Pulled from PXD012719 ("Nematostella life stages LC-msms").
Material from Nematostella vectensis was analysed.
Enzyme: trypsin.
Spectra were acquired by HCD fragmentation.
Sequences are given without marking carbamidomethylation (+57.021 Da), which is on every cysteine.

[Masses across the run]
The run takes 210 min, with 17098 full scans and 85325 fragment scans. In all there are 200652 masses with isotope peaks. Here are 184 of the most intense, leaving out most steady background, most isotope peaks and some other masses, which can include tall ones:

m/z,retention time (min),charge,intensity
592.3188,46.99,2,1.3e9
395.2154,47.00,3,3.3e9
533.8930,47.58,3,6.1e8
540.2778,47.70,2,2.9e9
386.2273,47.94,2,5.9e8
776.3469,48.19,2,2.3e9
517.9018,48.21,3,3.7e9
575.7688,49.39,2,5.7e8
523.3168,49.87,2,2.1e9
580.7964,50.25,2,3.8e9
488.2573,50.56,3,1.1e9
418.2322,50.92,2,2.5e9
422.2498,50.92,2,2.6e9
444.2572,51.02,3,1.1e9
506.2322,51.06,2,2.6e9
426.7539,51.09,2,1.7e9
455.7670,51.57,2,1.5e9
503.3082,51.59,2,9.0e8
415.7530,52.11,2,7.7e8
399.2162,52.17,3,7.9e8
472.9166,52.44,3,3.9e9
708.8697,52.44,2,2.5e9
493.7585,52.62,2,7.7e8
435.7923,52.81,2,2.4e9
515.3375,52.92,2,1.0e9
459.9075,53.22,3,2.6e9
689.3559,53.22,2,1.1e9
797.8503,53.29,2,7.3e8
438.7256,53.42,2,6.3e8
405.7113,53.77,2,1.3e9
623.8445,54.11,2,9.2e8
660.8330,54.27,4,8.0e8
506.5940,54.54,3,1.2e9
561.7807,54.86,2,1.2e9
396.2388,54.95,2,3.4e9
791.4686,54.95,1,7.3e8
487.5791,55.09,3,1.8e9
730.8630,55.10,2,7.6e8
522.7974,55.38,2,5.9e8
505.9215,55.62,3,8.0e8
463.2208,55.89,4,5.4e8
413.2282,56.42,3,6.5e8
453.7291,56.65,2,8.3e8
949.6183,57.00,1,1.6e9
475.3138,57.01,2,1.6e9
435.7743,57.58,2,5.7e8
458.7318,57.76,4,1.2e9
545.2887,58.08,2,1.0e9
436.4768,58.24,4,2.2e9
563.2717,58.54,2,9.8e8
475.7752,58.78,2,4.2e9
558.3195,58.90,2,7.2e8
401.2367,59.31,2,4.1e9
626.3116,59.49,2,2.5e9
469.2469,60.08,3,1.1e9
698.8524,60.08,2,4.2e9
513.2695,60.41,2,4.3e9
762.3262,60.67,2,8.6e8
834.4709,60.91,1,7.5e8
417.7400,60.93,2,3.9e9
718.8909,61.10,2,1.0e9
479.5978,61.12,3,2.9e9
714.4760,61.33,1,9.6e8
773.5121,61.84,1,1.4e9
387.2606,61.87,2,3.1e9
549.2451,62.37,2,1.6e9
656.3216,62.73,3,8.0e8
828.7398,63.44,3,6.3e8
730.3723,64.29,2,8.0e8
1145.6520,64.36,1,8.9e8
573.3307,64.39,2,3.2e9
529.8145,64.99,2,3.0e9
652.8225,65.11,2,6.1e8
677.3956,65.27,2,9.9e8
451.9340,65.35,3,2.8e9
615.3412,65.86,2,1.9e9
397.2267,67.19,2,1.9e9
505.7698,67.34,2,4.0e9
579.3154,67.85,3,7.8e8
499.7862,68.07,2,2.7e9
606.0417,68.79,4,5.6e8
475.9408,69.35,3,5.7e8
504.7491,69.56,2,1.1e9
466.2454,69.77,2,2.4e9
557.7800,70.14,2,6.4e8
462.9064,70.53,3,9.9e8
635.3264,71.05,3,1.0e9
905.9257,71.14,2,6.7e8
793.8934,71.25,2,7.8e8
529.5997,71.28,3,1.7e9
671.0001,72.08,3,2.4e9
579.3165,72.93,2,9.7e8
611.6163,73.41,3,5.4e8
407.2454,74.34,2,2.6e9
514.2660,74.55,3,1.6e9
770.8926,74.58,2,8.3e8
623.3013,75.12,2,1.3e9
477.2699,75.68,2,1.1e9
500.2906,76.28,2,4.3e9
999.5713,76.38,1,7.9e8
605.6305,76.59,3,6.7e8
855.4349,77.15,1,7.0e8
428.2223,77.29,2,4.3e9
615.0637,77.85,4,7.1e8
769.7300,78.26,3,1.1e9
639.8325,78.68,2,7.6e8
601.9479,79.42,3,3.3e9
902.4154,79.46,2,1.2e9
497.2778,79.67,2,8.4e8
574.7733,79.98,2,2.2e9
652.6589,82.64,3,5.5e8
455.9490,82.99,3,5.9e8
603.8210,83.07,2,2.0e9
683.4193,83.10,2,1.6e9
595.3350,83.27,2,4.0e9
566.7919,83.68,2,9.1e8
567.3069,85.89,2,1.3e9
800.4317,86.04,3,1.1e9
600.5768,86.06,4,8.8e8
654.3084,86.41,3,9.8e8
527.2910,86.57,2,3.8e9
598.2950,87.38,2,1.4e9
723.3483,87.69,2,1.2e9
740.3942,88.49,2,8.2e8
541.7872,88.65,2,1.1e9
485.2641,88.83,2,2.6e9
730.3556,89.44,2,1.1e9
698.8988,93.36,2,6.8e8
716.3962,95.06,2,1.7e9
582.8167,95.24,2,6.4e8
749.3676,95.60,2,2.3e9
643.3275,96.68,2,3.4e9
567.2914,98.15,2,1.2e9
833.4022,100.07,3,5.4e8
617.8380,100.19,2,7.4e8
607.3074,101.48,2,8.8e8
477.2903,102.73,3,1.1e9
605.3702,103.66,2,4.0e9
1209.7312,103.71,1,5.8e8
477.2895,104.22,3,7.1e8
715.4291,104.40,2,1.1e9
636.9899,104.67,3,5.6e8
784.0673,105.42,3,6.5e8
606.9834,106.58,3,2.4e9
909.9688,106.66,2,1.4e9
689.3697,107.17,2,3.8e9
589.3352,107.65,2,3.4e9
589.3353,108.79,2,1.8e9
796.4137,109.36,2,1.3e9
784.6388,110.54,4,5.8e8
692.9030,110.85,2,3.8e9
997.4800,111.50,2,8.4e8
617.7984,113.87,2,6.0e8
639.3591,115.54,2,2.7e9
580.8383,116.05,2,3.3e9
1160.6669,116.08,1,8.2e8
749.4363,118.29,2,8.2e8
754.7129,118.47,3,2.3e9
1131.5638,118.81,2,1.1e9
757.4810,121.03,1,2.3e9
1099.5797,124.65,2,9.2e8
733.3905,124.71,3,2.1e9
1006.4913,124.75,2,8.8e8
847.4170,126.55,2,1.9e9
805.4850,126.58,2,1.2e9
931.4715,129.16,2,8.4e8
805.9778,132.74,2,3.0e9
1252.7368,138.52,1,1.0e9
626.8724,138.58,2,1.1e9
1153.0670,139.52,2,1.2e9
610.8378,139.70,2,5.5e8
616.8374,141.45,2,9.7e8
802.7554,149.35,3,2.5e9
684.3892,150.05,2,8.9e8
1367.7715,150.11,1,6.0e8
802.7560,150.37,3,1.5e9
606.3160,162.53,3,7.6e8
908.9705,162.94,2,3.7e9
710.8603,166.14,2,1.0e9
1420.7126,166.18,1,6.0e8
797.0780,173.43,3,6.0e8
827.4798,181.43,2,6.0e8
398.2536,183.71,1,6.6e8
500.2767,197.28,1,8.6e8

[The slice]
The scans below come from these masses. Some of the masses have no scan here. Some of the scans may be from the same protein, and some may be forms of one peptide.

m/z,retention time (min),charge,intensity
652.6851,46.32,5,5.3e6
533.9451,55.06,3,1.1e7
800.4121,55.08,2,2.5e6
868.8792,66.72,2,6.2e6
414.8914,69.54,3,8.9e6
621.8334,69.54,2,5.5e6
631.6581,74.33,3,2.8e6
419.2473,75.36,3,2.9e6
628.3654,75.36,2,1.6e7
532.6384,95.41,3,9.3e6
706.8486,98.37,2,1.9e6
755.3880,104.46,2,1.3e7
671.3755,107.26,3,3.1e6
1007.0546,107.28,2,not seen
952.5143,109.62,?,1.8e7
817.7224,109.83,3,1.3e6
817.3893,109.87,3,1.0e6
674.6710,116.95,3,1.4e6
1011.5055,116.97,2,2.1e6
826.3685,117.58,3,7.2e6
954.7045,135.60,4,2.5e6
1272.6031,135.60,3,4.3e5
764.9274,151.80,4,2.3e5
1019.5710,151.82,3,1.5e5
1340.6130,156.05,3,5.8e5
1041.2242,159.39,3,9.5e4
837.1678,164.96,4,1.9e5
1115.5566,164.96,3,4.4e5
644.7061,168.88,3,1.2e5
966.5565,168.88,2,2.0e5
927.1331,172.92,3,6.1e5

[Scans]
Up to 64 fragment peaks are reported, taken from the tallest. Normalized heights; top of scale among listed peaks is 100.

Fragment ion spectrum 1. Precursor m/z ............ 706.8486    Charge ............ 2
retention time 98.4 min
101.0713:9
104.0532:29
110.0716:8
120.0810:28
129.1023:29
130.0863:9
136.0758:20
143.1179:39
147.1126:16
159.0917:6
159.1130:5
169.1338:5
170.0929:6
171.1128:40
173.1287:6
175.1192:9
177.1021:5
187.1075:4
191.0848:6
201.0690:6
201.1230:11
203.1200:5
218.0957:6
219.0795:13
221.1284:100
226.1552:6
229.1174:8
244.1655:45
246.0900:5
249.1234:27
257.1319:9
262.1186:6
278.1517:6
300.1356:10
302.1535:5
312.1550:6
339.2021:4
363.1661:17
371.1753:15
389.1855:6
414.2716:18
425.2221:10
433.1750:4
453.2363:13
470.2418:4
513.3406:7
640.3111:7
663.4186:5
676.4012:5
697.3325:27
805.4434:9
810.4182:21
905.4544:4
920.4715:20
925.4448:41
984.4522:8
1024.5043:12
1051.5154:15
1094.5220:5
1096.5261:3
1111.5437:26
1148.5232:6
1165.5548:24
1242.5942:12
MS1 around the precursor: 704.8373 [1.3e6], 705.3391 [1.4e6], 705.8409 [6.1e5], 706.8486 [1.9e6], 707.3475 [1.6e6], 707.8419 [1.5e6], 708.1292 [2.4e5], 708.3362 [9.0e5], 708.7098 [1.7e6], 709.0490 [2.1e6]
Annotated peaks: imm Q = 101.0713, imm M = 104.0532, imm F = 120.0810, y1-H2O = 129.1023, y1-NH3 = 130.0863, a2 = 143.1179, y1 = 147.1126, b2 = 171.1128, y2 = 278.1517, b3 = 302.1535, int(SQF) = 363.1661, b4-H2O = 371.1753, b4 = 389.1855, y3 = 425.2221, int(MSVD) = 433.1750, b5-H2O = 470.2418, y5 = 640.3111, y6 = 697.3325, y7 = 810.4182, y8 = 925.4448, y9 = 1024.5043, y10-NH3 = 1094.5220, y10 = 1111.5437, y11 = 1242.5942
Ranking:
- AVMSVDLGSQFMK [near certain]
Source protein: Hypoxia up-regulated protein 1 (NEMVEDRAFT_v1g172038, A7SM46)

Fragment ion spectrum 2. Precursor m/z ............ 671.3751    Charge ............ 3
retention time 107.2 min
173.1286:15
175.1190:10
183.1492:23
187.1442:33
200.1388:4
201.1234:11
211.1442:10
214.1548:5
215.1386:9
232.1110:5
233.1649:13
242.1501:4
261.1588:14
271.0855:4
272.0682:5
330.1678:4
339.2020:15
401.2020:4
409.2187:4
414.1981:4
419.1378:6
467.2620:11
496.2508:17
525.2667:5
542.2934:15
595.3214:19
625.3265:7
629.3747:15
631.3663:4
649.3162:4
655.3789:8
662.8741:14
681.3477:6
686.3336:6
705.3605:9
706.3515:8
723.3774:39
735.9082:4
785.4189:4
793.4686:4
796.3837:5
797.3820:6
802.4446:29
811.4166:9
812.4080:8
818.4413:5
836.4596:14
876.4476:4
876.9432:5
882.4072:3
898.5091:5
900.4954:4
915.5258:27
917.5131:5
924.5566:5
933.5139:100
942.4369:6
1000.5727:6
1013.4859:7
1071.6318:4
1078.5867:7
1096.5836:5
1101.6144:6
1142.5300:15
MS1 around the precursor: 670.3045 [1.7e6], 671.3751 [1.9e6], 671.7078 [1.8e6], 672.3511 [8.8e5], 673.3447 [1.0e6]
Annotated peaks: y1 = 175.1190, int(PI-CO) = 183.1492, int(PI) = 211.1442, int(IQ-CO) = 214.1548, a2 = 233.1649, int(IQ) = 242.1501, b2 = 261.1588, int(PIQ) = 339.2020, y3 = 409.2187, int(DANI) = 414.1981, y8^2 = 467.2620, y4 = 496.2508, y5 = 595.3214, y6-H2O = 705.3605, y6-NH3 = 706.3515, y6 = 723.3774, b7-NH3 = 785.4189, b7 = 802.4446, y7-H2O = 818.4413, y7 = 836.4596, b8-NH3 = 898.5091, b8 = 915.5258, y8 = 933.5139, b9 = 1078.5867, y9 = 1096.5836
Ranking:
- FIIKDANIYPIQVSFSR via the M+1 peak [near certain]
Source protein: Hypoxia up-regulated protein 1 (NEMVEDRAFT_v1g172038, A7SM46)

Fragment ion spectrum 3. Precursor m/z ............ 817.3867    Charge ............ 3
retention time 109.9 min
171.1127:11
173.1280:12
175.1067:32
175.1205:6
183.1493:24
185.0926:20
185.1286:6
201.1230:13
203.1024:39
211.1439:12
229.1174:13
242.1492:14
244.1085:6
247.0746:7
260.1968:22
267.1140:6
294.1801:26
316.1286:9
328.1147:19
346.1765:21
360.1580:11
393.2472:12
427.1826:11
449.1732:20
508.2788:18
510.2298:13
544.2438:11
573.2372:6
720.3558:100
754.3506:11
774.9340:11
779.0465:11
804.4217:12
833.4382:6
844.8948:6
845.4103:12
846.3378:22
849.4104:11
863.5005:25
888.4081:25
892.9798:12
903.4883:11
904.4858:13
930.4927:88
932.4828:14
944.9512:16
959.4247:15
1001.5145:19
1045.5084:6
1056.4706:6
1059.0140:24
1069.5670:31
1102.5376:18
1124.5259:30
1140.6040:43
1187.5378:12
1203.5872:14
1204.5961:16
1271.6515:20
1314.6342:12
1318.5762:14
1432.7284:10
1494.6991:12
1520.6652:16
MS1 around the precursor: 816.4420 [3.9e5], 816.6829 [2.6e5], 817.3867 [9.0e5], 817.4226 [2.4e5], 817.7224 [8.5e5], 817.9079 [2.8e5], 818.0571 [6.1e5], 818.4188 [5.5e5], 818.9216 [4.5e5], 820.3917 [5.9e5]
Annotated peaks: int(IS-CO) = 173.1280, a2 = 175.1067, int(PL-CO) = 183.1493, b2-H2O = 185.0926, int(IS) = 201.1230, b2 = 203.1024, int(PL) = 211.1439, int(DL) = 229.1174, int(MD) = 247.0746, y2 = 294.1801, b3-H2O = 316.1286, int(PDD) = 328.1147, int(MDL) = 360.1580, y3 = 393.2472, int(PDDV) = 427.1826, b4 = 449.1732, y4 = 508.2788, b5-H2O = 544.2438, y6 = 720.3558, y7 = 833.4382, y15^2 = 844.8948, y16^2 = 888.4081, y8 = 930.4927, y17^2 = 944.9512, y18^2 = 1001.5145, y9 = 1045.5084, y19^2 = 1059.0140, y10 = 1102.5376, y20^2 = 1124.5259, y11 = 1203.5872, y11 13C = 1204.5961, y12-NH3 = 1314.6342, y13 = 1494.6991, b14 = 1520.6652
Ranking:
- TTMDLISGHYQTGDPLPDDVFK [near certain]
Source protein: oligopeptidase A (NEMVEDRAFT_v1g114762, A7SDW2)

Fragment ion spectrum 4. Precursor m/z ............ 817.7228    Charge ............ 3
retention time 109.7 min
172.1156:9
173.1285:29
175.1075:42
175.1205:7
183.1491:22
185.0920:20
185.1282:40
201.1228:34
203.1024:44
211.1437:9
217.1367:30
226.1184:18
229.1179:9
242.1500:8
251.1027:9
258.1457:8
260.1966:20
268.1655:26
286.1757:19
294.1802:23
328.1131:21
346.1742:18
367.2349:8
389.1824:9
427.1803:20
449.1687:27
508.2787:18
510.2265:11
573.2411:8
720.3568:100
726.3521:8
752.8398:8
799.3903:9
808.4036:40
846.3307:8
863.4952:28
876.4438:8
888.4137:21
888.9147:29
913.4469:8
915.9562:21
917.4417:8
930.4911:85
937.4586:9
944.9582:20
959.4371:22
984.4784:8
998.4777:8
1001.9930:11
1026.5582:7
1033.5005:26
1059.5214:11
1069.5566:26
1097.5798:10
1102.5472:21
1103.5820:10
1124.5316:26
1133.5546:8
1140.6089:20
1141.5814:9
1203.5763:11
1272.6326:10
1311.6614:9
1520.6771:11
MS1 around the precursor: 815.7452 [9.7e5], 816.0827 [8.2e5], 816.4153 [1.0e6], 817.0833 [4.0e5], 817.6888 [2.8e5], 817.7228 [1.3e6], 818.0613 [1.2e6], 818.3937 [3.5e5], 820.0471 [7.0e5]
Annotated peaks: a2 = 175.1075, b2-H2O = 185.0920, b2 = 203.1024, int(ISG) = 258.1457, y2 = 294.1802, int(PDD) = 328.1131, int(PDDV) = 427.1803, b4 = 449.1687, y4 = 508.2787, y6 = 720.3568, y16^2 = 888.4137, y16^2 13C = 888.9147, y8 = 930.4911, y17^2 = 944.9582, y10 = 1102.5472, y20^2 = 1124.5316, y11 = 1203.5763, b14 = 1520.6771
Ranking:
- TTMDLISGHYQTGDPLPDDVFK via the M+1 peak [very likely]
Source protein: oligopeptidase A (NEMVEDRAFT_v1g114762, A7SDW2)

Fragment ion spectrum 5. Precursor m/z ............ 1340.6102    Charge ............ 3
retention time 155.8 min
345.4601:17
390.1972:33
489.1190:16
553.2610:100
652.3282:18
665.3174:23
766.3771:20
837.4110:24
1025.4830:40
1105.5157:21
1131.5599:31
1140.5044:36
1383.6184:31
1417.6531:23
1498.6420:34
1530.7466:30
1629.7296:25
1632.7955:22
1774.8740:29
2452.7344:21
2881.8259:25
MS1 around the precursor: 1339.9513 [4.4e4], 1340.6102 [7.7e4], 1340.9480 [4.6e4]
Annotated peaks: y3 = 390.1972, y4 = 553.2610, y5 = 652.3282, b12-NH3^2 = 665.3174, y6 = 766.3771, y7 = 837.4110, y9 = 1025.4830, y10 = 1140.5044, y12 = 1383.6184, b13 = 1417.6531, y13 = 1498.6420, b14 = 1530.7466
Ranking:
- LSTEAERETISEALTAASDWLDEDGWDSTANVYNEK via the M+3 peak [very likely]
Source protein: Hypoxia up-regulated protein 1 (NEMVEDRAFT_v1g172038, A7SM46)

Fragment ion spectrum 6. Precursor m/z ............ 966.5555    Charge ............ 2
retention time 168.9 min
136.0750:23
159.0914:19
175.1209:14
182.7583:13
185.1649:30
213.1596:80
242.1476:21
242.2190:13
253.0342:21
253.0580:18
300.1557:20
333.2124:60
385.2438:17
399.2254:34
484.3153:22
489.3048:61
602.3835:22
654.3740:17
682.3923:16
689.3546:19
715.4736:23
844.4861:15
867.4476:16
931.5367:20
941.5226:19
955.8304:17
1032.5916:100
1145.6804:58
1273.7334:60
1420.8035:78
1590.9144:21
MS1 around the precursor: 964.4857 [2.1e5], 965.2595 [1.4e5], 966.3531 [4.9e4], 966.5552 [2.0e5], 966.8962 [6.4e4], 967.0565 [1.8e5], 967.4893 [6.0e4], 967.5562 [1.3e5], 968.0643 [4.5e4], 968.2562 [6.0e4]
Annotated peaks: a2 = 185.1649, b2 = 213.1596, int(QL) = 242.1476, int(LEG) = 300.1557, y3 = 333.2124, b4 = 399.2254, y5 = 489.3048, y6 = 602.3835, y7 = 715.4736, y9 = 931.5367, y10 = 1032.5916, y11 = 1145.6804, y12 = 1273.7334, y13 = 1420.8035, y15 = 1590.9144
Ranking:
- VLEGLFQLTSEILGVSVK [near certain]
Source protein: oligopeptidase A (NEMVEDRAFT_v1g114762, A7SDW2)

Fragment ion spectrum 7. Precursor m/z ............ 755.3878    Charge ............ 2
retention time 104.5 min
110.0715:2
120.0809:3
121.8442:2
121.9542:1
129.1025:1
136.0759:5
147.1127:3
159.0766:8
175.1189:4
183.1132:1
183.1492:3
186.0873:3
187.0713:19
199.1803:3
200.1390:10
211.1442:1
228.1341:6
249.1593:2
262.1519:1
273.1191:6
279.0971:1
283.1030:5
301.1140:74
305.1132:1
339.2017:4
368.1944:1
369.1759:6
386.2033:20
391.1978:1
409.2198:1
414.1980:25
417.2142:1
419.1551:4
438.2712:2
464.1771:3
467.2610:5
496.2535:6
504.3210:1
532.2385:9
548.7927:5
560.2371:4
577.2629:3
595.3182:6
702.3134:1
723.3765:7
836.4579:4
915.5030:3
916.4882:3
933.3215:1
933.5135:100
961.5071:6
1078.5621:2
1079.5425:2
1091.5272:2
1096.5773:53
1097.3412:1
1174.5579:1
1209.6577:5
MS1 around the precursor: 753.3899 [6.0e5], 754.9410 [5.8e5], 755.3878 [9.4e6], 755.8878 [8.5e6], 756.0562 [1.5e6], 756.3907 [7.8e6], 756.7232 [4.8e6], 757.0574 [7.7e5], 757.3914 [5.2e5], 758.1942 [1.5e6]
Annotated peaks: imm F = 120.0809, imm Y = 136.0759, a2 = 159.0766, y1 = 175.1189, int(PI-CO) = 183.1492, int(AN) = 186.0873, b2 = 187.0713, int(NI-CO) = 200.1390, int(PI) = 211.1442, int(NI) = 228.1341, y2 = 262.1519, a3 = 273.1191, b3-H2O = 283.1030, b3 = 301.1140, int(PIQ) = 339.2017, a4 = 386.2033, int(NIY) = 391.1978, y3 = 409.2198, b4 = 414.1980, int(PIQV) = 438.2712, y8^2 = 467.2610, y4 = 496.2535, y9^2 = 548.7927, b5-NH3 = 560.2371, b5 = 577.2629, y5 = 595.3182, y6 = 723.3765, y7 = 836.4579, y8-H2O = 915.5030, y8-NH3 = 916.4882, y8 = 933.5135, y9-H2O = 1078.5621, y9-NH3 = 1079.5425, y9 = 1096.5773, y10 = 1209.6577
Ranking:
- DANIYPIQVSFSR [near certain]
Source protein: Hypoxia up-regulated protein 1 (NEMVEDRAFT_v1g172038, A7SM46)

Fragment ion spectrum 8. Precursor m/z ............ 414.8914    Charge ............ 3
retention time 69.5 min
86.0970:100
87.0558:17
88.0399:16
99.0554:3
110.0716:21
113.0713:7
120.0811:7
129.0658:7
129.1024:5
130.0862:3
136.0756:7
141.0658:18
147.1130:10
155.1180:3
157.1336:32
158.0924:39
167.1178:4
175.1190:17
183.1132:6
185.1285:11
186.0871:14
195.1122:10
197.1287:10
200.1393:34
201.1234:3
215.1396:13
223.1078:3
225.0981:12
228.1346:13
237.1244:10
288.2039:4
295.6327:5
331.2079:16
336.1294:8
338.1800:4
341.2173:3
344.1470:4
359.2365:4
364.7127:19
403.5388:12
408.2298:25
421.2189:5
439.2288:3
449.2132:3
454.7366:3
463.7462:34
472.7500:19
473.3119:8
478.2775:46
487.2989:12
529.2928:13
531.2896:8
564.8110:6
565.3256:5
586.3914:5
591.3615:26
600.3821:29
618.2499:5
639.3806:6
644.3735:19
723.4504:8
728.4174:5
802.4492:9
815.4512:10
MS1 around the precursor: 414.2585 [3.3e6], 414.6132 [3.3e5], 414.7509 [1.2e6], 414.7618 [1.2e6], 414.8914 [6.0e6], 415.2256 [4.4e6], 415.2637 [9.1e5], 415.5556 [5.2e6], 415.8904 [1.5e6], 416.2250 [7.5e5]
Annotated peaks: imm L/I = 86.0970, a1 = 87.0558, imm H = 110.0716, imm F = 120.0811, int(AL-CO) = 157.1336, a2 = 158.0924, y1 = 175.1190, int(AL) = 185.1285, b2 = 186.0871, int(SH) = 225.0981, y3 = 331.2079, int(SHI) = 338.1800, y6^2 = 364.7127, y7^2 = 408.2298, y8-H2O^2 = 463.7462, y8^2 = 472.7500, y4 = 478.2775, y9^2 = 529.2928, y10^2 = 564.8110, y5 = 591.3615, y6 = 728.4174, y7 = 815.4512
Ranking:
- NALESHIFGVR [near certain]
Source protein: Hypoxia up-regulated protein 1 (NEMVEDRAFT_v1g172038, A7SM46)

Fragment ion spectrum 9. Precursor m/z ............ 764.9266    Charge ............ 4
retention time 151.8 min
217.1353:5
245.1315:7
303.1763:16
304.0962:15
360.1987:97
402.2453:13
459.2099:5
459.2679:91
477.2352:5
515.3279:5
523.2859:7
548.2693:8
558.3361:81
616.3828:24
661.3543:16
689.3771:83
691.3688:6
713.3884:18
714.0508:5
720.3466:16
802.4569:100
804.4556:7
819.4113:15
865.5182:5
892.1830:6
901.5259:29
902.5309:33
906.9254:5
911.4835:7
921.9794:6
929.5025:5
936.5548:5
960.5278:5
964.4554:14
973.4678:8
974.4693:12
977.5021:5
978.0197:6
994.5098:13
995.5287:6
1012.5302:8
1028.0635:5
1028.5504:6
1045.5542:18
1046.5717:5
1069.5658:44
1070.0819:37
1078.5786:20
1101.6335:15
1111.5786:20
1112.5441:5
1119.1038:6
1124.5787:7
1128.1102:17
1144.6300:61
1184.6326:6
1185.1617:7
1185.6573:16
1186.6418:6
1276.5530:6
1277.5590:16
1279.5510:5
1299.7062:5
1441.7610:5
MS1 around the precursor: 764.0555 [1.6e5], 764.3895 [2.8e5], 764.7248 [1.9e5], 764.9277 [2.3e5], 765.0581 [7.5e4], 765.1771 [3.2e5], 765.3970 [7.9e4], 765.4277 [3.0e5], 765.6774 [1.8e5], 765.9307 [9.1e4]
Annotated peaks: int(IM-CO) = 217.1353, int(IM) = 245.1315, y3 = 303.1763, y4 = 360.1987, y5 = 459.2679, b4 = 477.2352, b9^2 = 523.2859, b5 = 548.2693, y6 = 558.3361, b6 = 661.3543, y7 = 689.3771, y8 = 802.4569, y9 = 901.5259, y9 13C = 902.5309, b17^2 = 921.9794, b19^2 = 1028.0635, b9-NH3 = 1028.5504, b9 = 1045.5542, b20-H2O^2 = 1069.5658, b20^2 = 1078.5786, y11 = 1101.6335, b21-H2O^2 = 1119.1038, b21^2 = 1128.1102, b10 = 1144.6300, b24^2 = 1299.7062, b13 = 1441.7610
Ranking:
- AIYEALIDRVPEASKDAIVTVIMVVGAGR [near certain]
Source protein: Protein arginine N-methyltransferase (NEMVEDRAFT_v1g166119, A7S3Y9)

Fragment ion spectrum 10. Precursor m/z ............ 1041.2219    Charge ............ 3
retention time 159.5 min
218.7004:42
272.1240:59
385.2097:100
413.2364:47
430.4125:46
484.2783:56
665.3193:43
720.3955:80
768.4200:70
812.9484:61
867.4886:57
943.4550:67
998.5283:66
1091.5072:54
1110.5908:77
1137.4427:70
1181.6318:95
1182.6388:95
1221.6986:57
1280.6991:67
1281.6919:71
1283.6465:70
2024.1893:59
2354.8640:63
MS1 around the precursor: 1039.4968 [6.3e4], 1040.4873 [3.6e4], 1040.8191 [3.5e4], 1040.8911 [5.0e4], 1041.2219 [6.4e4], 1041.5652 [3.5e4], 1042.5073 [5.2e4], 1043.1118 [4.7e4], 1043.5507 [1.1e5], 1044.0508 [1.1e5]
Annotated peaks: b3 = 272.1240, b4 = 385.2097, int(AELV) = 413.2364, b5 = 484.2783, y6 = 720.3955, b8 = 768.4200, b9 = 867.4886, y9 = 1110.5908, y10 = 1181.6318, y10 13C = 1182.6388, b12 = 1221.6986, y11 = 1280.6991, y23-NH3^2 = 1281.6919
Ranking:
- AAELVGLNVLQIMNSNTAVALNYGLFQQK via the M+2 peak [toss-up]
- AAELVGLNVLQIMNSN[+0.9840]TAVALNYGLFQQK via the M+1 peak [long shot]
- AAELVGLNVLQIMN[+0.9840]SNTAVALNYGLFQQK via the M+1 peak [long shot]
Source protein: Hypoxia up-regulated protein 1 (NEMVEDRAFT_v1g172038, A7SM46)

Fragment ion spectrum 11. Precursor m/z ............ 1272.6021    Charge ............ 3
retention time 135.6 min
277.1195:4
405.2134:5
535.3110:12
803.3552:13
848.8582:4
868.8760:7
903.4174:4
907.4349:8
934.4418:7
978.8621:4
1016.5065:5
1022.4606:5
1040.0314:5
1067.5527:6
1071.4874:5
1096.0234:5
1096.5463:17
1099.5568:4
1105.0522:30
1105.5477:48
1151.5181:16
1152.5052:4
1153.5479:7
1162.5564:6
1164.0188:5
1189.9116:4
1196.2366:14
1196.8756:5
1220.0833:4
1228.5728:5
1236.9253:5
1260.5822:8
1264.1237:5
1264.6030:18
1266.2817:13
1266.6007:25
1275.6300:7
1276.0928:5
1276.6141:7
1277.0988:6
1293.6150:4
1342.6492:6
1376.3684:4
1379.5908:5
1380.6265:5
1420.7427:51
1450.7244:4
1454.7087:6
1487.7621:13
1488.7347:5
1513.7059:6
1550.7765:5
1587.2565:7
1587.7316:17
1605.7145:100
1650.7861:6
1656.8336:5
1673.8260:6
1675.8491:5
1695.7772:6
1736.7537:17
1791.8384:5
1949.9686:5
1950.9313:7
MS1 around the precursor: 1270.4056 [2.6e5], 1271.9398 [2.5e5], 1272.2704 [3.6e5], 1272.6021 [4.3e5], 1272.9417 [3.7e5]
Annotated peaks: int(FE) = 277.1195, int(FEK) = 405.2134, y5 = 535.3110, y14^2 = 803.3552, y15^2 = 868.8760, b8 = 903.4174, y8 = 907.4349, b9 = 1016.5065, y9 = 1022.4606, b19-H2O^2 = 1096.0234, b19-NH3^2 = 1096.5463, b19^2 = 1105.0522, b19^2 13C = 1105.5477, y10 = 1151.5181, y20^2 = 1164.0188, y21^2 = 1228.5728, y11 = 1264.6030, precursor-NH3^3 = 1266.2817, b22-H2O^2 = 1266.6007, b22^2 = 1275.6300, y12 = 1379.5908, b13 = 1487.7621, y14-H2O = 1587.7316, y14 = 1605.7145, b15-NH3 = 1656.8336, b15 = 1673.8260, y15 = 1736.7537, b17 = 1949.9686
Ranking:
- LDENGLFNIDKVESVFEKMPEDIEDENESTLSK via the M+2 peak [likely]
- LDENGLFN[+0.9840]IDKVESVFEKMPEDIEDENESTLSK via the M+1 peak [long shot]
Source protein: Hypoxia up-regulated protein 1 (NEMVEDRAFT_v1g172038, A7SM46)

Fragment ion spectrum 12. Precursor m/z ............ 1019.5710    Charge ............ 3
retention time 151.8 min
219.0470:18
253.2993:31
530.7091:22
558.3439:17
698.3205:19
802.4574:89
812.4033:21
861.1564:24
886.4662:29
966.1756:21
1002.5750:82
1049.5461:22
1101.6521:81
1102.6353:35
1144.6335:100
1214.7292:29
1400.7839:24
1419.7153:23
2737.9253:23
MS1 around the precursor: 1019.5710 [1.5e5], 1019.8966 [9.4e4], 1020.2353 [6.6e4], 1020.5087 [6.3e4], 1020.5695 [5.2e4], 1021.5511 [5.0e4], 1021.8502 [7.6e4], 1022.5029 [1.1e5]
Same neutral mass as scan 9, at another charge and at about the same time. The peaks in common include that scan's b10, y6, y8 and y11.
Annotated peaks: y6 = 558.3439, y8 = 802.4574, b16^2 = 886.4662, y10 = 1002.5750, y11 = 1101.6521, b10 = 1144.6335, y12 = 1214.7292, y14 = 1400.7839
Ranking:
- AIYEALIDRVPEASKDAIVTVIMVVGAGR [very likely]
Source protein: Protein arginine N-methyltransferase (NEMVEDRAFT_v1g166119, A7S3Y9)

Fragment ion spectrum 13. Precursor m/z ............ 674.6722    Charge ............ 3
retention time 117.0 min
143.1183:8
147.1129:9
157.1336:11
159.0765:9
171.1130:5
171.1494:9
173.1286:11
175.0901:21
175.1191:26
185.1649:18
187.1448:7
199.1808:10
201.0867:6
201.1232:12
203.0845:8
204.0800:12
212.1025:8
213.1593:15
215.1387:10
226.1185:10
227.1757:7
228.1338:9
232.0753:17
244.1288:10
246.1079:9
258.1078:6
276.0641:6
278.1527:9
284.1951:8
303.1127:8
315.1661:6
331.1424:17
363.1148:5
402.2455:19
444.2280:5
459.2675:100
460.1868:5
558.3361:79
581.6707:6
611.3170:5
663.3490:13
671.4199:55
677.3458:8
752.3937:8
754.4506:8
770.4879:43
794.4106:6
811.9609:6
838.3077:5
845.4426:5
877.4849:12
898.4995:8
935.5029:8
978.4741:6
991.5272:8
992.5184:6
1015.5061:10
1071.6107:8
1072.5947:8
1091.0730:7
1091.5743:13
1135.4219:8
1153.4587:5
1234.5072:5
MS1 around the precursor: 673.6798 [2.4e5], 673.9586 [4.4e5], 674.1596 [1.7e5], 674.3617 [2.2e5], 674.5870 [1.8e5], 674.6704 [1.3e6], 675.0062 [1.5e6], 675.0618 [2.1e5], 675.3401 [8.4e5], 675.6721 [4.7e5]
Annotated peaks: int(GI-CO) = 143.1183, b2 = 159.0765, int(GI) = 171.1130, y1 = 175.1191, int(VL-CO) = 185.1649, int(VL) = 213.1593, int(GGI) = 228.1338, b3 = 246.1079, y4 = 402.2455, y5 = 459.2675, b5-H2O = 460.1868, y6 = 558.3361, y7 = 671.4199, y8 = 770.4879, b8 = 838.3077, y11 = 1071.6107, b11 = 1153.4587, b12-H2O = 1234.5072
Ranking:
- SASMTMNDIDSVVLVGGGIR [near certain]
Source protein: Hypoxia up-regulated protein 1 (NEMVEDRAFT_v1g172038, A7SM46)

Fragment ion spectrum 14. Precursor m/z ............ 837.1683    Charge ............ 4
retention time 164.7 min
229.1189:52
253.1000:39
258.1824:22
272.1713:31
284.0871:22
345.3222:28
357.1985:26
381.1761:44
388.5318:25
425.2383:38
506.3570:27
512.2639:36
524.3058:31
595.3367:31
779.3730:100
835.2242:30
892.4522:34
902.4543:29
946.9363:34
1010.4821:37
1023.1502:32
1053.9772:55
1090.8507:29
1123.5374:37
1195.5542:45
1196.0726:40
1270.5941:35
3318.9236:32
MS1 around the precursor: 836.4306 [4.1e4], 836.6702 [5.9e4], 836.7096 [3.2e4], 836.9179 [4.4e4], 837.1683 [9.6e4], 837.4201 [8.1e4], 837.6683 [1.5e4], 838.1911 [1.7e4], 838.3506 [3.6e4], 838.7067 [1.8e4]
Annotated peaks: b2 = 229.1189, y2 = 272.1713, int(PDLV) = 425.2383, b5-H2O = 512.2639, int(PDLVV) = 524.3058, y8 = 1010.4821, y19^2 = 1053.9772, y9 = 1123.5374, y22^2 = 1195.5542, y10 = 1270.5941
Ranking:
- DLTSIPDLVVALGSASQSGFDFICAPICHPR via the M+2 peak [toss-up]
Source protein: Protein arginine N-methyltransferase (NEMVEDRAFT_v1g166119, A7S3Y9), if the peptide is right

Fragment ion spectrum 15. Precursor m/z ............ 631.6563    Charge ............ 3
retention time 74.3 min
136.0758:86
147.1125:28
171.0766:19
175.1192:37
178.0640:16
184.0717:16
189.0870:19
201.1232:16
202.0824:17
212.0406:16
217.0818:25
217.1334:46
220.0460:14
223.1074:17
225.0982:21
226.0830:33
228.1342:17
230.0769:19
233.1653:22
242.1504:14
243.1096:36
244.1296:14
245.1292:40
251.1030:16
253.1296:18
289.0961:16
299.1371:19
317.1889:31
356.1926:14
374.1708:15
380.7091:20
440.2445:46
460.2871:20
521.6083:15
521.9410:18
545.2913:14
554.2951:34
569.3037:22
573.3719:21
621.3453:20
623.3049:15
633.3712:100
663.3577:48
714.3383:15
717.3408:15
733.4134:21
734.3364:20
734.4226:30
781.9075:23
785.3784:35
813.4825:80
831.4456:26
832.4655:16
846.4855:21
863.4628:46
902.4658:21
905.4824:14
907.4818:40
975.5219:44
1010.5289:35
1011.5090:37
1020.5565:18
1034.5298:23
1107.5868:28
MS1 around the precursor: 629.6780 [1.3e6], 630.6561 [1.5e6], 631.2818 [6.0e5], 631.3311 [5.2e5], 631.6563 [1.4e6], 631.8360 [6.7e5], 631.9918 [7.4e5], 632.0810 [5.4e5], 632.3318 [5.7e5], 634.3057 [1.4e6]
Annotated peaks: imm Y = 136.0758, y1 = 175.1192, a2 = 189.0870, b2 = 217.0818, y5^2 = 317.1889, int(PFE) = 374.1708, y9-H2O^2 = 545.2913, y9^2 = 554.2951, y5 = 633.3712, b7 = 714.3383, y6 = 734.4226, b8 = 785.3784, y7 = 863.4628, y8 = 1010.5289, y9 = 1107.5868
Ranking:
- TDSKGPQAPFETPYVVR via the M+1 peak [near certain]
Source protein: Protein arginine N-methyltransferase (NEMVEDRAFT_v1g166119, A7S3Y9)

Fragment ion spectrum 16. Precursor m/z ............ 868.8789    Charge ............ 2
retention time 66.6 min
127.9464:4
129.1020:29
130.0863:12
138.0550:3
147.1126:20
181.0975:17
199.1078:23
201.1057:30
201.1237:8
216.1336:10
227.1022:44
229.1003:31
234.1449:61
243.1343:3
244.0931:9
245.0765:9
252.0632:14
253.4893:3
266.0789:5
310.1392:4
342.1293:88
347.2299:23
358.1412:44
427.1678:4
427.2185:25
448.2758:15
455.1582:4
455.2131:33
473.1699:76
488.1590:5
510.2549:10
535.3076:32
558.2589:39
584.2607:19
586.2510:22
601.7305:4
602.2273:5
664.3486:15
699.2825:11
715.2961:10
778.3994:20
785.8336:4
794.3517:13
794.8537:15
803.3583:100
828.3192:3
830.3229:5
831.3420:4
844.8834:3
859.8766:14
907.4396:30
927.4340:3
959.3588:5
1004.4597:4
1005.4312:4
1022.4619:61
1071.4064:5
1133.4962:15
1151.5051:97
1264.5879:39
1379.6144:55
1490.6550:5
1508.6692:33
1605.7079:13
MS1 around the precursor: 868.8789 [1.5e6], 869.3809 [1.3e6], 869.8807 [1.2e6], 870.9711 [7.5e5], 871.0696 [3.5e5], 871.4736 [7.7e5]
Annotated peaks: y1-H2O = 129.1020, y1-NH3 = 130.0863, y1 = 147.1126, int(PE-CO) = 199.1078, a2 = 201.1057, int(LS) = 201.1237, y2-H2O = 216.1336, int(PE) = 227.1022, b2 = 229.1003, y2 = 234.1449, int(IE) = 243.1343, int(EN) = 244.0931, int(ED) = 245.0765, int(PED) = 342.1293, y3 = 347.2299, b3 = 358.1412, y4 = 448.2758, b4-H2O = 455.1582, int(PEDI) = 455.2131, b4 = 473.1699, int(EDEN) = 488.1590, y5 = 535.3076, a5 = 558.2589, b5 = 586.2510, y6 = 664.3486, int(PEDIED) = 699.2825, b6 = 715.2961, y7 = 778.3994, y14-H2O^2 = 794.3517, y14-H2O^2 13C = 794.8537, y14^2 = 803.3583, b7 = 830.3229, precursor-H2O^2 = 859.8766, y8 = 907.4396, b8 = 959.3588, y9-H2O = 1004.4597, y9-NH3 = 1005.4312, y9 = 1022.4619, y10-H2O = 1133.4962, y10 = 1151.5051, y11 = 1264.5879, y12 = 1379.6144, y13-H2O = 1490.6550, y13 = 1508.6692, y14 = 1605.7079
Ranking:
- MPEDIEDENESTLSK [near certain]
Source protein: Hypoxia up-regulated protein 1 (NEMVEDRAFT_v1g172038, A7SM46)

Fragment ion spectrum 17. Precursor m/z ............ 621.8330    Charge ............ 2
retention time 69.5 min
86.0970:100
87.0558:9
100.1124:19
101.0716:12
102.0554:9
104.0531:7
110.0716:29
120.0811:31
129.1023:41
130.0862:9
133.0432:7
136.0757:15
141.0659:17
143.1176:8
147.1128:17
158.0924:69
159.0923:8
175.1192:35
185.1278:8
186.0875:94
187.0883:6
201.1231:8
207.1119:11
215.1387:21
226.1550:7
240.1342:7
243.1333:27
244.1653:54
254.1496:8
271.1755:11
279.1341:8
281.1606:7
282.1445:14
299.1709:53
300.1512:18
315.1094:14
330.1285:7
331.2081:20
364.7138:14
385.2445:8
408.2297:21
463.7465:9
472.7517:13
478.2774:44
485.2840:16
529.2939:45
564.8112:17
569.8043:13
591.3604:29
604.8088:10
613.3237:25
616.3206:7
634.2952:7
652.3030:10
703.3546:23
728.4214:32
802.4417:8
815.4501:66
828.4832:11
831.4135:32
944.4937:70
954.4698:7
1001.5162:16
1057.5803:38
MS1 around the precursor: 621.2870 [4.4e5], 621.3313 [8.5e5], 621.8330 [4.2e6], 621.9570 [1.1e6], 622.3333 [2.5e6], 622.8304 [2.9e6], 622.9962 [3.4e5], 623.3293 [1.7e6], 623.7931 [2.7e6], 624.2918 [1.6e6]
Same neutral mass as scan 8, at another charge and at about the same time. Shared peaks include that scan's y5, y6, y6^2, y7, y7^2, y8^2, y9^2 and y10^2.
Annotated peaks: imm L/I = 86.0970, a1 = 87.0558, imm E = 102.0554, imm H = 110.0716, imm F = 120.0811, a2 = 158.0924, y1 = 175.1192, int(AL) = 185.1278, b2 = 186.0875, int(LE-CO) = 215.1387, int(LE) = 243.1333, a3 = 271.1755, b3-H2O = 281.1606, b3-NH3 = 282.1445, b3 = 299.1709, y3 = 331.2081, y6^2 = 364.7138, y7^2 = 408.2297, y8-H2O^2 = 463.7465, y8^2 = 472.7517, y4 = 478.2774, y9^2 = 529.2939, y10^2 = 564.8112, y5 = 591.3604, precursor-NH3^2 = 613.3237, b6-H2O = 634.2952, b6 = 652.3030, y6 = 728.4214, y7 = 815.4501, y8 = 944.4937, y9 = 1057.5803
Ranking:
- NALESHIFGVR [near certain]
Source protein: Hypoxia up-regulated protein 1 (NEMVEDRAFT_v1g172038, A7SM46)

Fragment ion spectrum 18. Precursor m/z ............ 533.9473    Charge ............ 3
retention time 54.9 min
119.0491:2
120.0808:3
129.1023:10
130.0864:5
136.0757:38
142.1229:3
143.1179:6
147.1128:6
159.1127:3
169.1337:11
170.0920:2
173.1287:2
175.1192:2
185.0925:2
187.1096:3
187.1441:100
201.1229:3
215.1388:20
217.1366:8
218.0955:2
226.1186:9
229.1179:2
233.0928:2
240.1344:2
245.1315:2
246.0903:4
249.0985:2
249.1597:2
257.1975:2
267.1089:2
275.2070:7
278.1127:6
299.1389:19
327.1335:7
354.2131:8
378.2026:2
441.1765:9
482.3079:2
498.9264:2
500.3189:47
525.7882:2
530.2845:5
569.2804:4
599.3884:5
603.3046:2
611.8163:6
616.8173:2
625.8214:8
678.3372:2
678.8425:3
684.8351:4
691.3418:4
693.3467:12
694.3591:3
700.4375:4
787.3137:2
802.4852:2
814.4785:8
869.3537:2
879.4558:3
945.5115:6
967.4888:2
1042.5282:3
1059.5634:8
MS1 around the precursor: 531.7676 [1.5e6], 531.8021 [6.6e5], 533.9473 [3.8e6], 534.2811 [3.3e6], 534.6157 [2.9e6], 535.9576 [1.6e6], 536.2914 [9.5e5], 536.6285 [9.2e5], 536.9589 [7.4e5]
Annotated peaks: y1-H2O = 129.1023, y1-NH3 = 130.0864, imm Y = 136.0757, y1 = 147.1128, int(TV-CO) = 173.1287, a2 = 187.1441, int(TV) = 201.1229, b2 = 215.1388, int(NM-CO) = 218.0955, int(PQ) = 226.1186, int(NM) = 246.0903, y2-H2O = 257.1975, y2 = 275.2070, int(YN) = 278.1127, int(YY-CO) = 299.1389, int(YY) = 327.1335, int(PQK) = 354.2131, b3 = 378.2026, int(YYN) = 441.1765, y4-H2O = 482.3079, y4 = 500.3189, y9^2 = 530.2845, y5 = 599.3884, y10-NH3^2 = 603.3046, y10^2 = 611.8163, y11-NH3^2 = 684.8351, y11^2 = 693.3467, y6 = 700.4375, y7 = 814.4785, y8 = 945.5115, y9-NH3 = 1042.5282, y9 = 1059.5634
Ranking:
- TLYYNMNTVPQKK [near certain]
Source protein: Hypoxia up-regulated protein 1 (NEMVEDRAFT_v1g172038, A7SM46)

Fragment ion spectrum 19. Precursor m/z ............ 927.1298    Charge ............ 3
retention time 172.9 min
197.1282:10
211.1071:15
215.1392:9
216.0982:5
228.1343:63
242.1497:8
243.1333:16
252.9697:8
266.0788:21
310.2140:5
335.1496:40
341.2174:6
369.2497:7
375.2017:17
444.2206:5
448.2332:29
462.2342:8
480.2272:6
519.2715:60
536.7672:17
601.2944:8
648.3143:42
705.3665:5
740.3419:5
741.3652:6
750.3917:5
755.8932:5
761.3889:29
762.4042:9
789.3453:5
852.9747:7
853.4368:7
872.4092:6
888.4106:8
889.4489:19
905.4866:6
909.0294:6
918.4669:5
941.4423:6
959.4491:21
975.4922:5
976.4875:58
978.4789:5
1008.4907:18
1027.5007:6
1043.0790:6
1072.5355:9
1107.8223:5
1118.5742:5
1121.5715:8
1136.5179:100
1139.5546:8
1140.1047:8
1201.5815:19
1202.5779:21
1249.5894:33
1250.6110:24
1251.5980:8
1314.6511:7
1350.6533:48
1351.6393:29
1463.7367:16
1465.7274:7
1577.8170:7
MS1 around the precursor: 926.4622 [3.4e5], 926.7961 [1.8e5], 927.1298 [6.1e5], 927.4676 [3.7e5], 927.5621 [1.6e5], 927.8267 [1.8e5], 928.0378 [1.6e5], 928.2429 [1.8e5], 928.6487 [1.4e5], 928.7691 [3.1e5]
Annotated peaks: int(LT-H2O) = 197.1282, b2-NH3 = 211.1071, int(LT) = 215.1392, int(SQ) = 216.0982, b2 = 228.1343, int(QL) = 242.1497, int(LE) = 243.1333, y2 = 335.1496, b3 = 375.2017, b4-H2O = 444.2206, y3 = 448.2332, b4 = 462.2342, y4 = 519.2715, y5 = 648.3143, y6 = 761.3889, b7 = 789.3453, y14^2 = 853.4368, b8 = 888.4106, y7 = 889.4489, b9-H2O = 941.4423, b9 = 959.4491, y8 = 976.4875, b10 = 1072.5355, y9 = 1136.5179, b11 = 1201.5815, b11 13C = 1202.5779, y10 = 1249.5894, b12 = 1314.6511, y11 = 1350.6533, y12 = 1463.7367
Ranking:
- VQFSPDDVALELLTLCSQLEALCR via the M+2 peak [near certain]
Source protein: Uncharacterized protein (NEMVEDRAFT_v1g237029, A7S8J3)

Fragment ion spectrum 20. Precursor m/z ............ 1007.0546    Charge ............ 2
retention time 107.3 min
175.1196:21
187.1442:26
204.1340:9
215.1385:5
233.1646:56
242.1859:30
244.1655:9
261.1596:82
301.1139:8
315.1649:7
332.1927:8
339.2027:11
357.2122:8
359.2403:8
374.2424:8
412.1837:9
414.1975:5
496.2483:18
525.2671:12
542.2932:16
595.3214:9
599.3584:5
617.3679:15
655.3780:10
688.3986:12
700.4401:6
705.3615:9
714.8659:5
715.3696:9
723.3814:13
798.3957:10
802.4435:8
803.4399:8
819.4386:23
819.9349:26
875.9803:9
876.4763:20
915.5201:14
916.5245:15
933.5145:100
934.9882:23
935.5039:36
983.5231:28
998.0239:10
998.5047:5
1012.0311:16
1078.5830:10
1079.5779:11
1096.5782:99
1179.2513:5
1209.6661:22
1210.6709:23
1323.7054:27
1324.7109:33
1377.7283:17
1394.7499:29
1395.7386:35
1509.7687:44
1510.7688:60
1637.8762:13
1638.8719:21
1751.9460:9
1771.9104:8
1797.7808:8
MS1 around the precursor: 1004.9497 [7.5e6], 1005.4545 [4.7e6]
Annotated peaks: y1 = 175.1196, a2 = 233.1646, int(IK) = 242.1859, b2 = 261.1596, int(DAN) = 301.1139, int(KDA) = 315.1649, int(PIQ) = 339.2027, int(IKD) = 357.2122, b3 = 374.2424, int(DANI) = 414.1975, y4 = 496.2483, y5 = 595.3214, b5-H2O = 599.3584, b5 = 617.3679, b6 = 688.3986, y6-H2O = 705.3615, y6 = 723.3814, b7 = 802.4435, b7 13C = 803.4399, y14^2 = 819.4386, y14^2 13C = 819.9349, y15^2 = 875.9803, y15^2 13C = 876.4763, b8 = 915.5201, b8 13C = 916.5245, y8 = 933.5145, b9 = 1078.5830, b9 13C = 1079.5779, y9 = 1096.5782, y10 = 1209.6661, y10 13C = 1210.6709, y11 = 1323.7054, y11 13C = 1324.7109, y12-NH3 = 1377.7283, y12 = 1394.7499, y13 = 1509.7687, y13 13C = 1510.7688, y14 = 1637.8762, y14 13C = 1638.8719
Ranking:
- FIIKDANIYPIQVSFSR via the M+2 peak [near certain]
Source protein: Hypoxia up-regulated protein 1 (NEMVEDRAFT_v1g172038, A7SM46)

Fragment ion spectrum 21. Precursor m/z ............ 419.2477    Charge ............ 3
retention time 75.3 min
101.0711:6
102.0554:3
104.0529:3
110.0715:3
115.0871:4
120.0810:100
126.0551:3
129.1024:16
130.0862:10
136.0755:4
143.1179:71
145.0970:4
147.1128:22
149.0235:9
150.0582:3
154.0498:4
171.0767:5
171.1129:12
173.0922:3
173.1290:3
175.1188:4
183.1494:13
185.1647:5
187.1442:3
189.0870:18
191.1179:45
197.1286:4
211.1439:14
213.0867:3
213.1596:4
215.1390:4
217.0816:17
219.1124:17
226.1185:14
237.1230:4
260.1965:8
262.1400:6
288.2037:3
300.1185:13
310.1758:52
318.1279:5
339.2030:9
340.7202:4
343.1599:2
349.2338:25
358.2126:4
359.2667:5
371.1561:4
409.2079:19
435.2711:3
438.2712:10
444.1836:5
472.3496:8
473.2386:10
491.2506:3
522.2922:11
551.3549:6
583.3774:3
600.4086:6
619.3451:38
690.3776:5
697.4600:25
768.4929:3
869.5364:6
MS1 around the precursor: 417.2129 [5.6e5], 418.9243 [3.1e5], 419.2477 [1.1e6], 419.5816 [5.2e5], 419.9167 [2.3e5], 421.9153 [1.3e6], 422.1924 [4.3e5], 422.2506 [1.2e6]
Annotated peaks: imm Q = 101.0711, imm E = 102.0554, y1-H2O = 129.1024, y1-NH3 = 130.0862, a2 = 143.1179, y1 = 147.1128, b2 = 171.1129, y2 = 260.1965, int(SET-H2O) = 300.1185, int(SET) = 318.1279, int(PQL) = 339.2030, y6-NH3^2 = 340.7202, y6^2 = 349.2338, y3 = 359.2667, int(PQLV) = 438.2712, y4 = 472.3496, int(PQLVI) = 551.3549, y5-NH3 = 583.3774, y5 = 600.4086, y6 = 697.4600, y7 = 768.4929
Ranking:
- GISETAPQLVIK [near certain]
Source protein: Hypoxia up-regulated protein 1 (NEMVEDRAFT_v1g172038, A7SM46)

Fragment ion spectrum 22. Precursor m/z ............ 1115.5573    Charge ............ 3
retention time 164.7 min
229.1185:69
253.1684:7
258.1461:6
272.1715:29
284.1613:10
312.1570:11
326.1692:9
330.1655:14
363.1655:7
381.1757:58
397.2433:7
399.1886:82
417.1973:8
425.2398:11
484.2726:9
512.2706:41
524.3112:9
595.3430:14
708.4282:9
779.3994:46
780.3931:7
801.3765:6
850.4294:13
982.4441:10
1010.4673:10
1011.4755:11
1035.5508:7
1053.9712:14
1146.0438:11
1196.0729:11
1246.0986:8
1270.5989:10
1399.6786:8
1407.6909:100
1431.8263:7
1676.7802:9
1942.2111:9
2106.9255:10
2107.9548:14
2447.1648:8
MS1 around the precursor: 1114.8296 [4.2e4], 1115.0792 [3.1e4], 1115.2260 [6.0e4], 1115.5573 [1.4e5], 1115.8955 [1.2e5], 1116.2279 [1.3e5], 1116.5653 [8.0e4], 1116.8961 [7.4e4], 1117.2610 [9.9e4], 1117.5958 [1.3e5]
Annotated peaks: b2 = 229.1185, int(LGS) = 258.1461, y2 = 272.1715, b3-H2O = 312.1570, int(IPD) = 326.1692, b3 = 330.1655, b4-H2O = 399.1886, b4 = 417.1973, int(PDLV) = 425.2398, b5-H2O = 512.2706, int(PDLVV) = 524.3112, int(PDLVVA) = 595.3430, y6 = 779.3994, y7 = 850.4294, y8 = 1010.4673, y8 13C = 1011.4755, y19^2 = 1053.9712, y21^2 = 1146.0438, y10 = 1270.5989, y26^2 = 1407.6909, y14 = 1676.7802, y19 = 2106.9255
Ranking:
- DLTSIPDLVVALGSASQSGFDFICAPICHPR via the M+1 peak [very likely]
Source protein: Protein arginine N-methyltransferase (NEMVEDRAFT_v1g166119, A7S3Y9)

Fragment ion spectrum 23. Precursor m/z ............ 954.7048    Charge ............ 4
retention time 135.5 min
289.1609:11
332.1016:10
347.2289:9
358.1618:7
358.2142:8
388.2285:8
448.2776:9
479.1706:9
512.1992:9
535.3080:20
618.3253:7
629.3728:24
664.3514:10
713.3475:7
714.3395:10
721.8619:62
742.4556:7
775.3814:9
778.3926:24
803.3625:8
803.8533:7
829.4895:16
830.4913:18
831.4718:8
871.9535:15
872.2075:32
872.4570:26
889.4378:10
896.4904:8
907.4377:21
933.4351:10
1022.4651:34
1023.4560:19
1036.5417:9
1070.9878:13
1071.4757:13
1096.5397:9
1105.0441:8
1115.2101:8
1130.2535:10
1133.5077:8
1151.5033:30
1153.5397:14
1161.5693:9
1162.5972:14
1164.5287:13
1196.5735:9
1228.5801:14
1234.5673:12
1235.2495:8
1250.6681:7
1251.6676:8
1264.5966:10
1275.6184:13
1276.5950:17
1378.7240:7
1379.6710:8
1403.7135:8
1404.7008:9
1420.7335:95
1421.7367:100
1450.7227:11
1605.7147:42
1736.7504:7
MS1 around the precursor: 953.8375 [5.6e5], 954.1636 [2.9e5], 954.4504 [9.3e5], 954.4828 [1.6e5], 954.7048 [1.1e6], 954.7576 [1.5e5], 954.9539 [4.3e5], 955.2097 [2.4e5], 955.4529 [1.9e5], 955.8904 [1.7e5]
Annotated peaks: y3 = 347.2289, b3 = 358.1618, y4 = 448.2776, b5-NH3 = 512.1992, y5 = 535.3080, y6 = 664.3514, y7 = 778.3926, y14^2 = 803.3625, y8-H2O = 889.4378, y8 = 907.4377, y24^3 = 933.4351, y9 = 1022.4651, y18^2 = 1070.9878, b19-NH3^2 = 1096.5397, b19^2 = 1105.0441, y10-H2O = 1133.5077, y10 = 1151.5033, y11 = 1264.5966, b22^2 = 1275.6184, y14 = 1605.7147, y15 = 1736.7504
Ranking:
- LDENGLFNIDKVESVFEKMPEDIEDENESTLSK via the M+2 peak [very likely]
Source protein: Hypoxia up-regulated protein 1 (NEMVEDRAFT_v1g172038, A7SM46)

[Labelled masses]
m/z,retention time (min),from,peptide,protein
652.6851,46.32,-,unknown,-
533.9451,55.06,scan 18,TLYYNMNTVPQKK,Hypoxia up-regulated protein 1 (A7SM46)
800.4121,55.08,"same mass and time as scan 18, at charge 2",TLYYNMNTVPQKK,Hypoxia up-regulated protein 1 (A7SM46)
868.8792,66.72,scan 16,MPEDIEDENESTLSK,Hypoxia up-regulated protein 1 (A7SM46)
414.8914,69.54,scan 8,NALESHIFGVR,Hypoxia up-regulated protein 1 (A7SM46)
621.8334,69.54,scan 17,NALESHIFGVR,Hypoxia up-regulated protein 1 (A7SM46)
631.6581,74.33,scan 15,TDSKGPQAPFETPYVVR via the M+1 peak,Protein arginine N-methyltransferase (A7S3Y9)
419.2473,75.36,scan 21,GISETAPQLVIK,Hypoxia up-regulated protein 1 (A7SM46)
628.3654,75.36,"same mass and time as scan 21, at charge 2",GISETAPQLVIK,Hypoxia up-regulated protein 1 (A7SM46)
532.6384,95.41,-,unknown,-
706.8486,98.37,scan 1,AVMSVDLGSQFMK,Hypoxia up-regulated protein 1 (A7SM46)
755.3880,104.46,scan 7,DANIYPIQVSFSR,Hypoxia up-regulated protein 1 (A7SM46)
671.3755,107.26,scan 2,FIIKDANIYPIQVSFSR via the M+1 peak,Hypoxia up-regulated protein 1 (A7SM46)
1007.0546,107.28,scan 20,FIIKDANIYPIQVSFSR via the M+2 peak,Hypoxia up-regulated protein 1 (A7SM46)
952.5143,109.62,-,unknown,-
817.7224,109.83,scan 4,TTMDLISGHYQTGDPLPDDVFK via the M+1 peak,oligopeptidase A (A7SDW2)
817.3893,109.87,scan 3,TTMDLISGHYQTGDPLPDDVFK,oligopeptidase A (A7SDW2)
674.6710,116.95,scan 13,SASMTMNDIDSVVLVGGGIR,Hypoxia up-regulated protein 1 (A7SM46)
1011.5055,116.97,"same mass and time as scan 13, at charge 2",SASMTMNDIDSVVLVGGGIR,Hypoxia up-regulated protein 1 (A7SM46)
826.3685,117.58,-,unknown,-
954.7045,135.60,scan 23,LDENGLFNIDKVESVFEKMPEDIEDENESTLSK via the M+2 peak,Hypoxia up-regulated protein 1 (A7SM46)
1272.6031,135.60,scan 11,LDENGLFNIDKVESVFEKMPEDIEDENESTLSK via the M+2 peak (uncertain),Hypoxia up-regulated protein 1 (A7SM46)
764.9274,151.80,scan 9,AIYEALIDRVPEASKDAIVTVIMVVGAGR,Protein arginine N-methyltransferase (A7S3Y9)
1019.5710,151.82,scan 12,AIYEALIDRVPEASKDAIVTVIMVVGAGR,Protein arginine N-methyltransferase (A7S3Y9)
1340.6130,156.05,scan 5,LSTEAERETISEALTAASDWLDEDGWDSTANVYNEK via the M+3 peak,Hypoxia up-regulated protein 1 (A7SM46)
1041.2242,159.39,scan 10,AAELVGLNVLQIMNSNTAVALNYGLFQQK via the M+2 peak (uncertain),Hypoxia up-regulated protein 1 (A7SM46)
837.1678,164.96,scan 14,DLTSIPDLVVALGSASQSGFDFICAPICHPR via the M+2 peak (uncertain),"Protein arginine N-methyltransferase (A7S3Y9), if the peptide is right"
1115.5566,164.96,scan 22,DLTSIPDLVVALGSASQSGFDFICAPICHPR via the M+1 peak,Protein arginine N-methyltransferase (A7S3Y9)
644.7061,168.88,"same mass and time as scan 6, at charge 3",VLEGLFQLTSEILGVSVK,oligopeptidase A (A7SDW2)
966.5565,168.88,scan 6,VLEGLFQLTSEILGVSVK,oligopeptidase A (A7SDW2)
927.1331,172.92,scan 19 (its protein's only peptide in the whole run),VQFSPDDVALELLTLCSQLEALCR via the M+2 peak,Uncharacterized protein (A7S8J3) (rests on one peptide)

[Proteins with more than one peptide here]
- Scans 1, 2, 5, 7, 8, 10, 11, 13, 16, 17, 18, 20, 21 and 23: 11 peptides of Hypoxia up-regulated protein 1 (NEMVEDRAFT_v1g172038, A7SM46). These scans cover residues 28-40, 185-213, 249-260, 365-384, 431-447, 464-476, 543-575, 752-762 and 773-808 of its 938 residues.
- Scans 3, 4 and 6: 2 peptides of oligopeptidase A (NEMVEDRAFT_v1g114762, A7SDW2). These scans cover residues 370-387 and 524-545 of its 689 residues.
- Scans 9, 12, 15 and 22: 3 peptides of Protein arginine N-methyltransferase (NEMVEDRAFT_v1g166119, A7S3Y9). These scans cover residues 12-42, 278-306 and 428-444 of its 575 residues. Scan 14 may belong here too.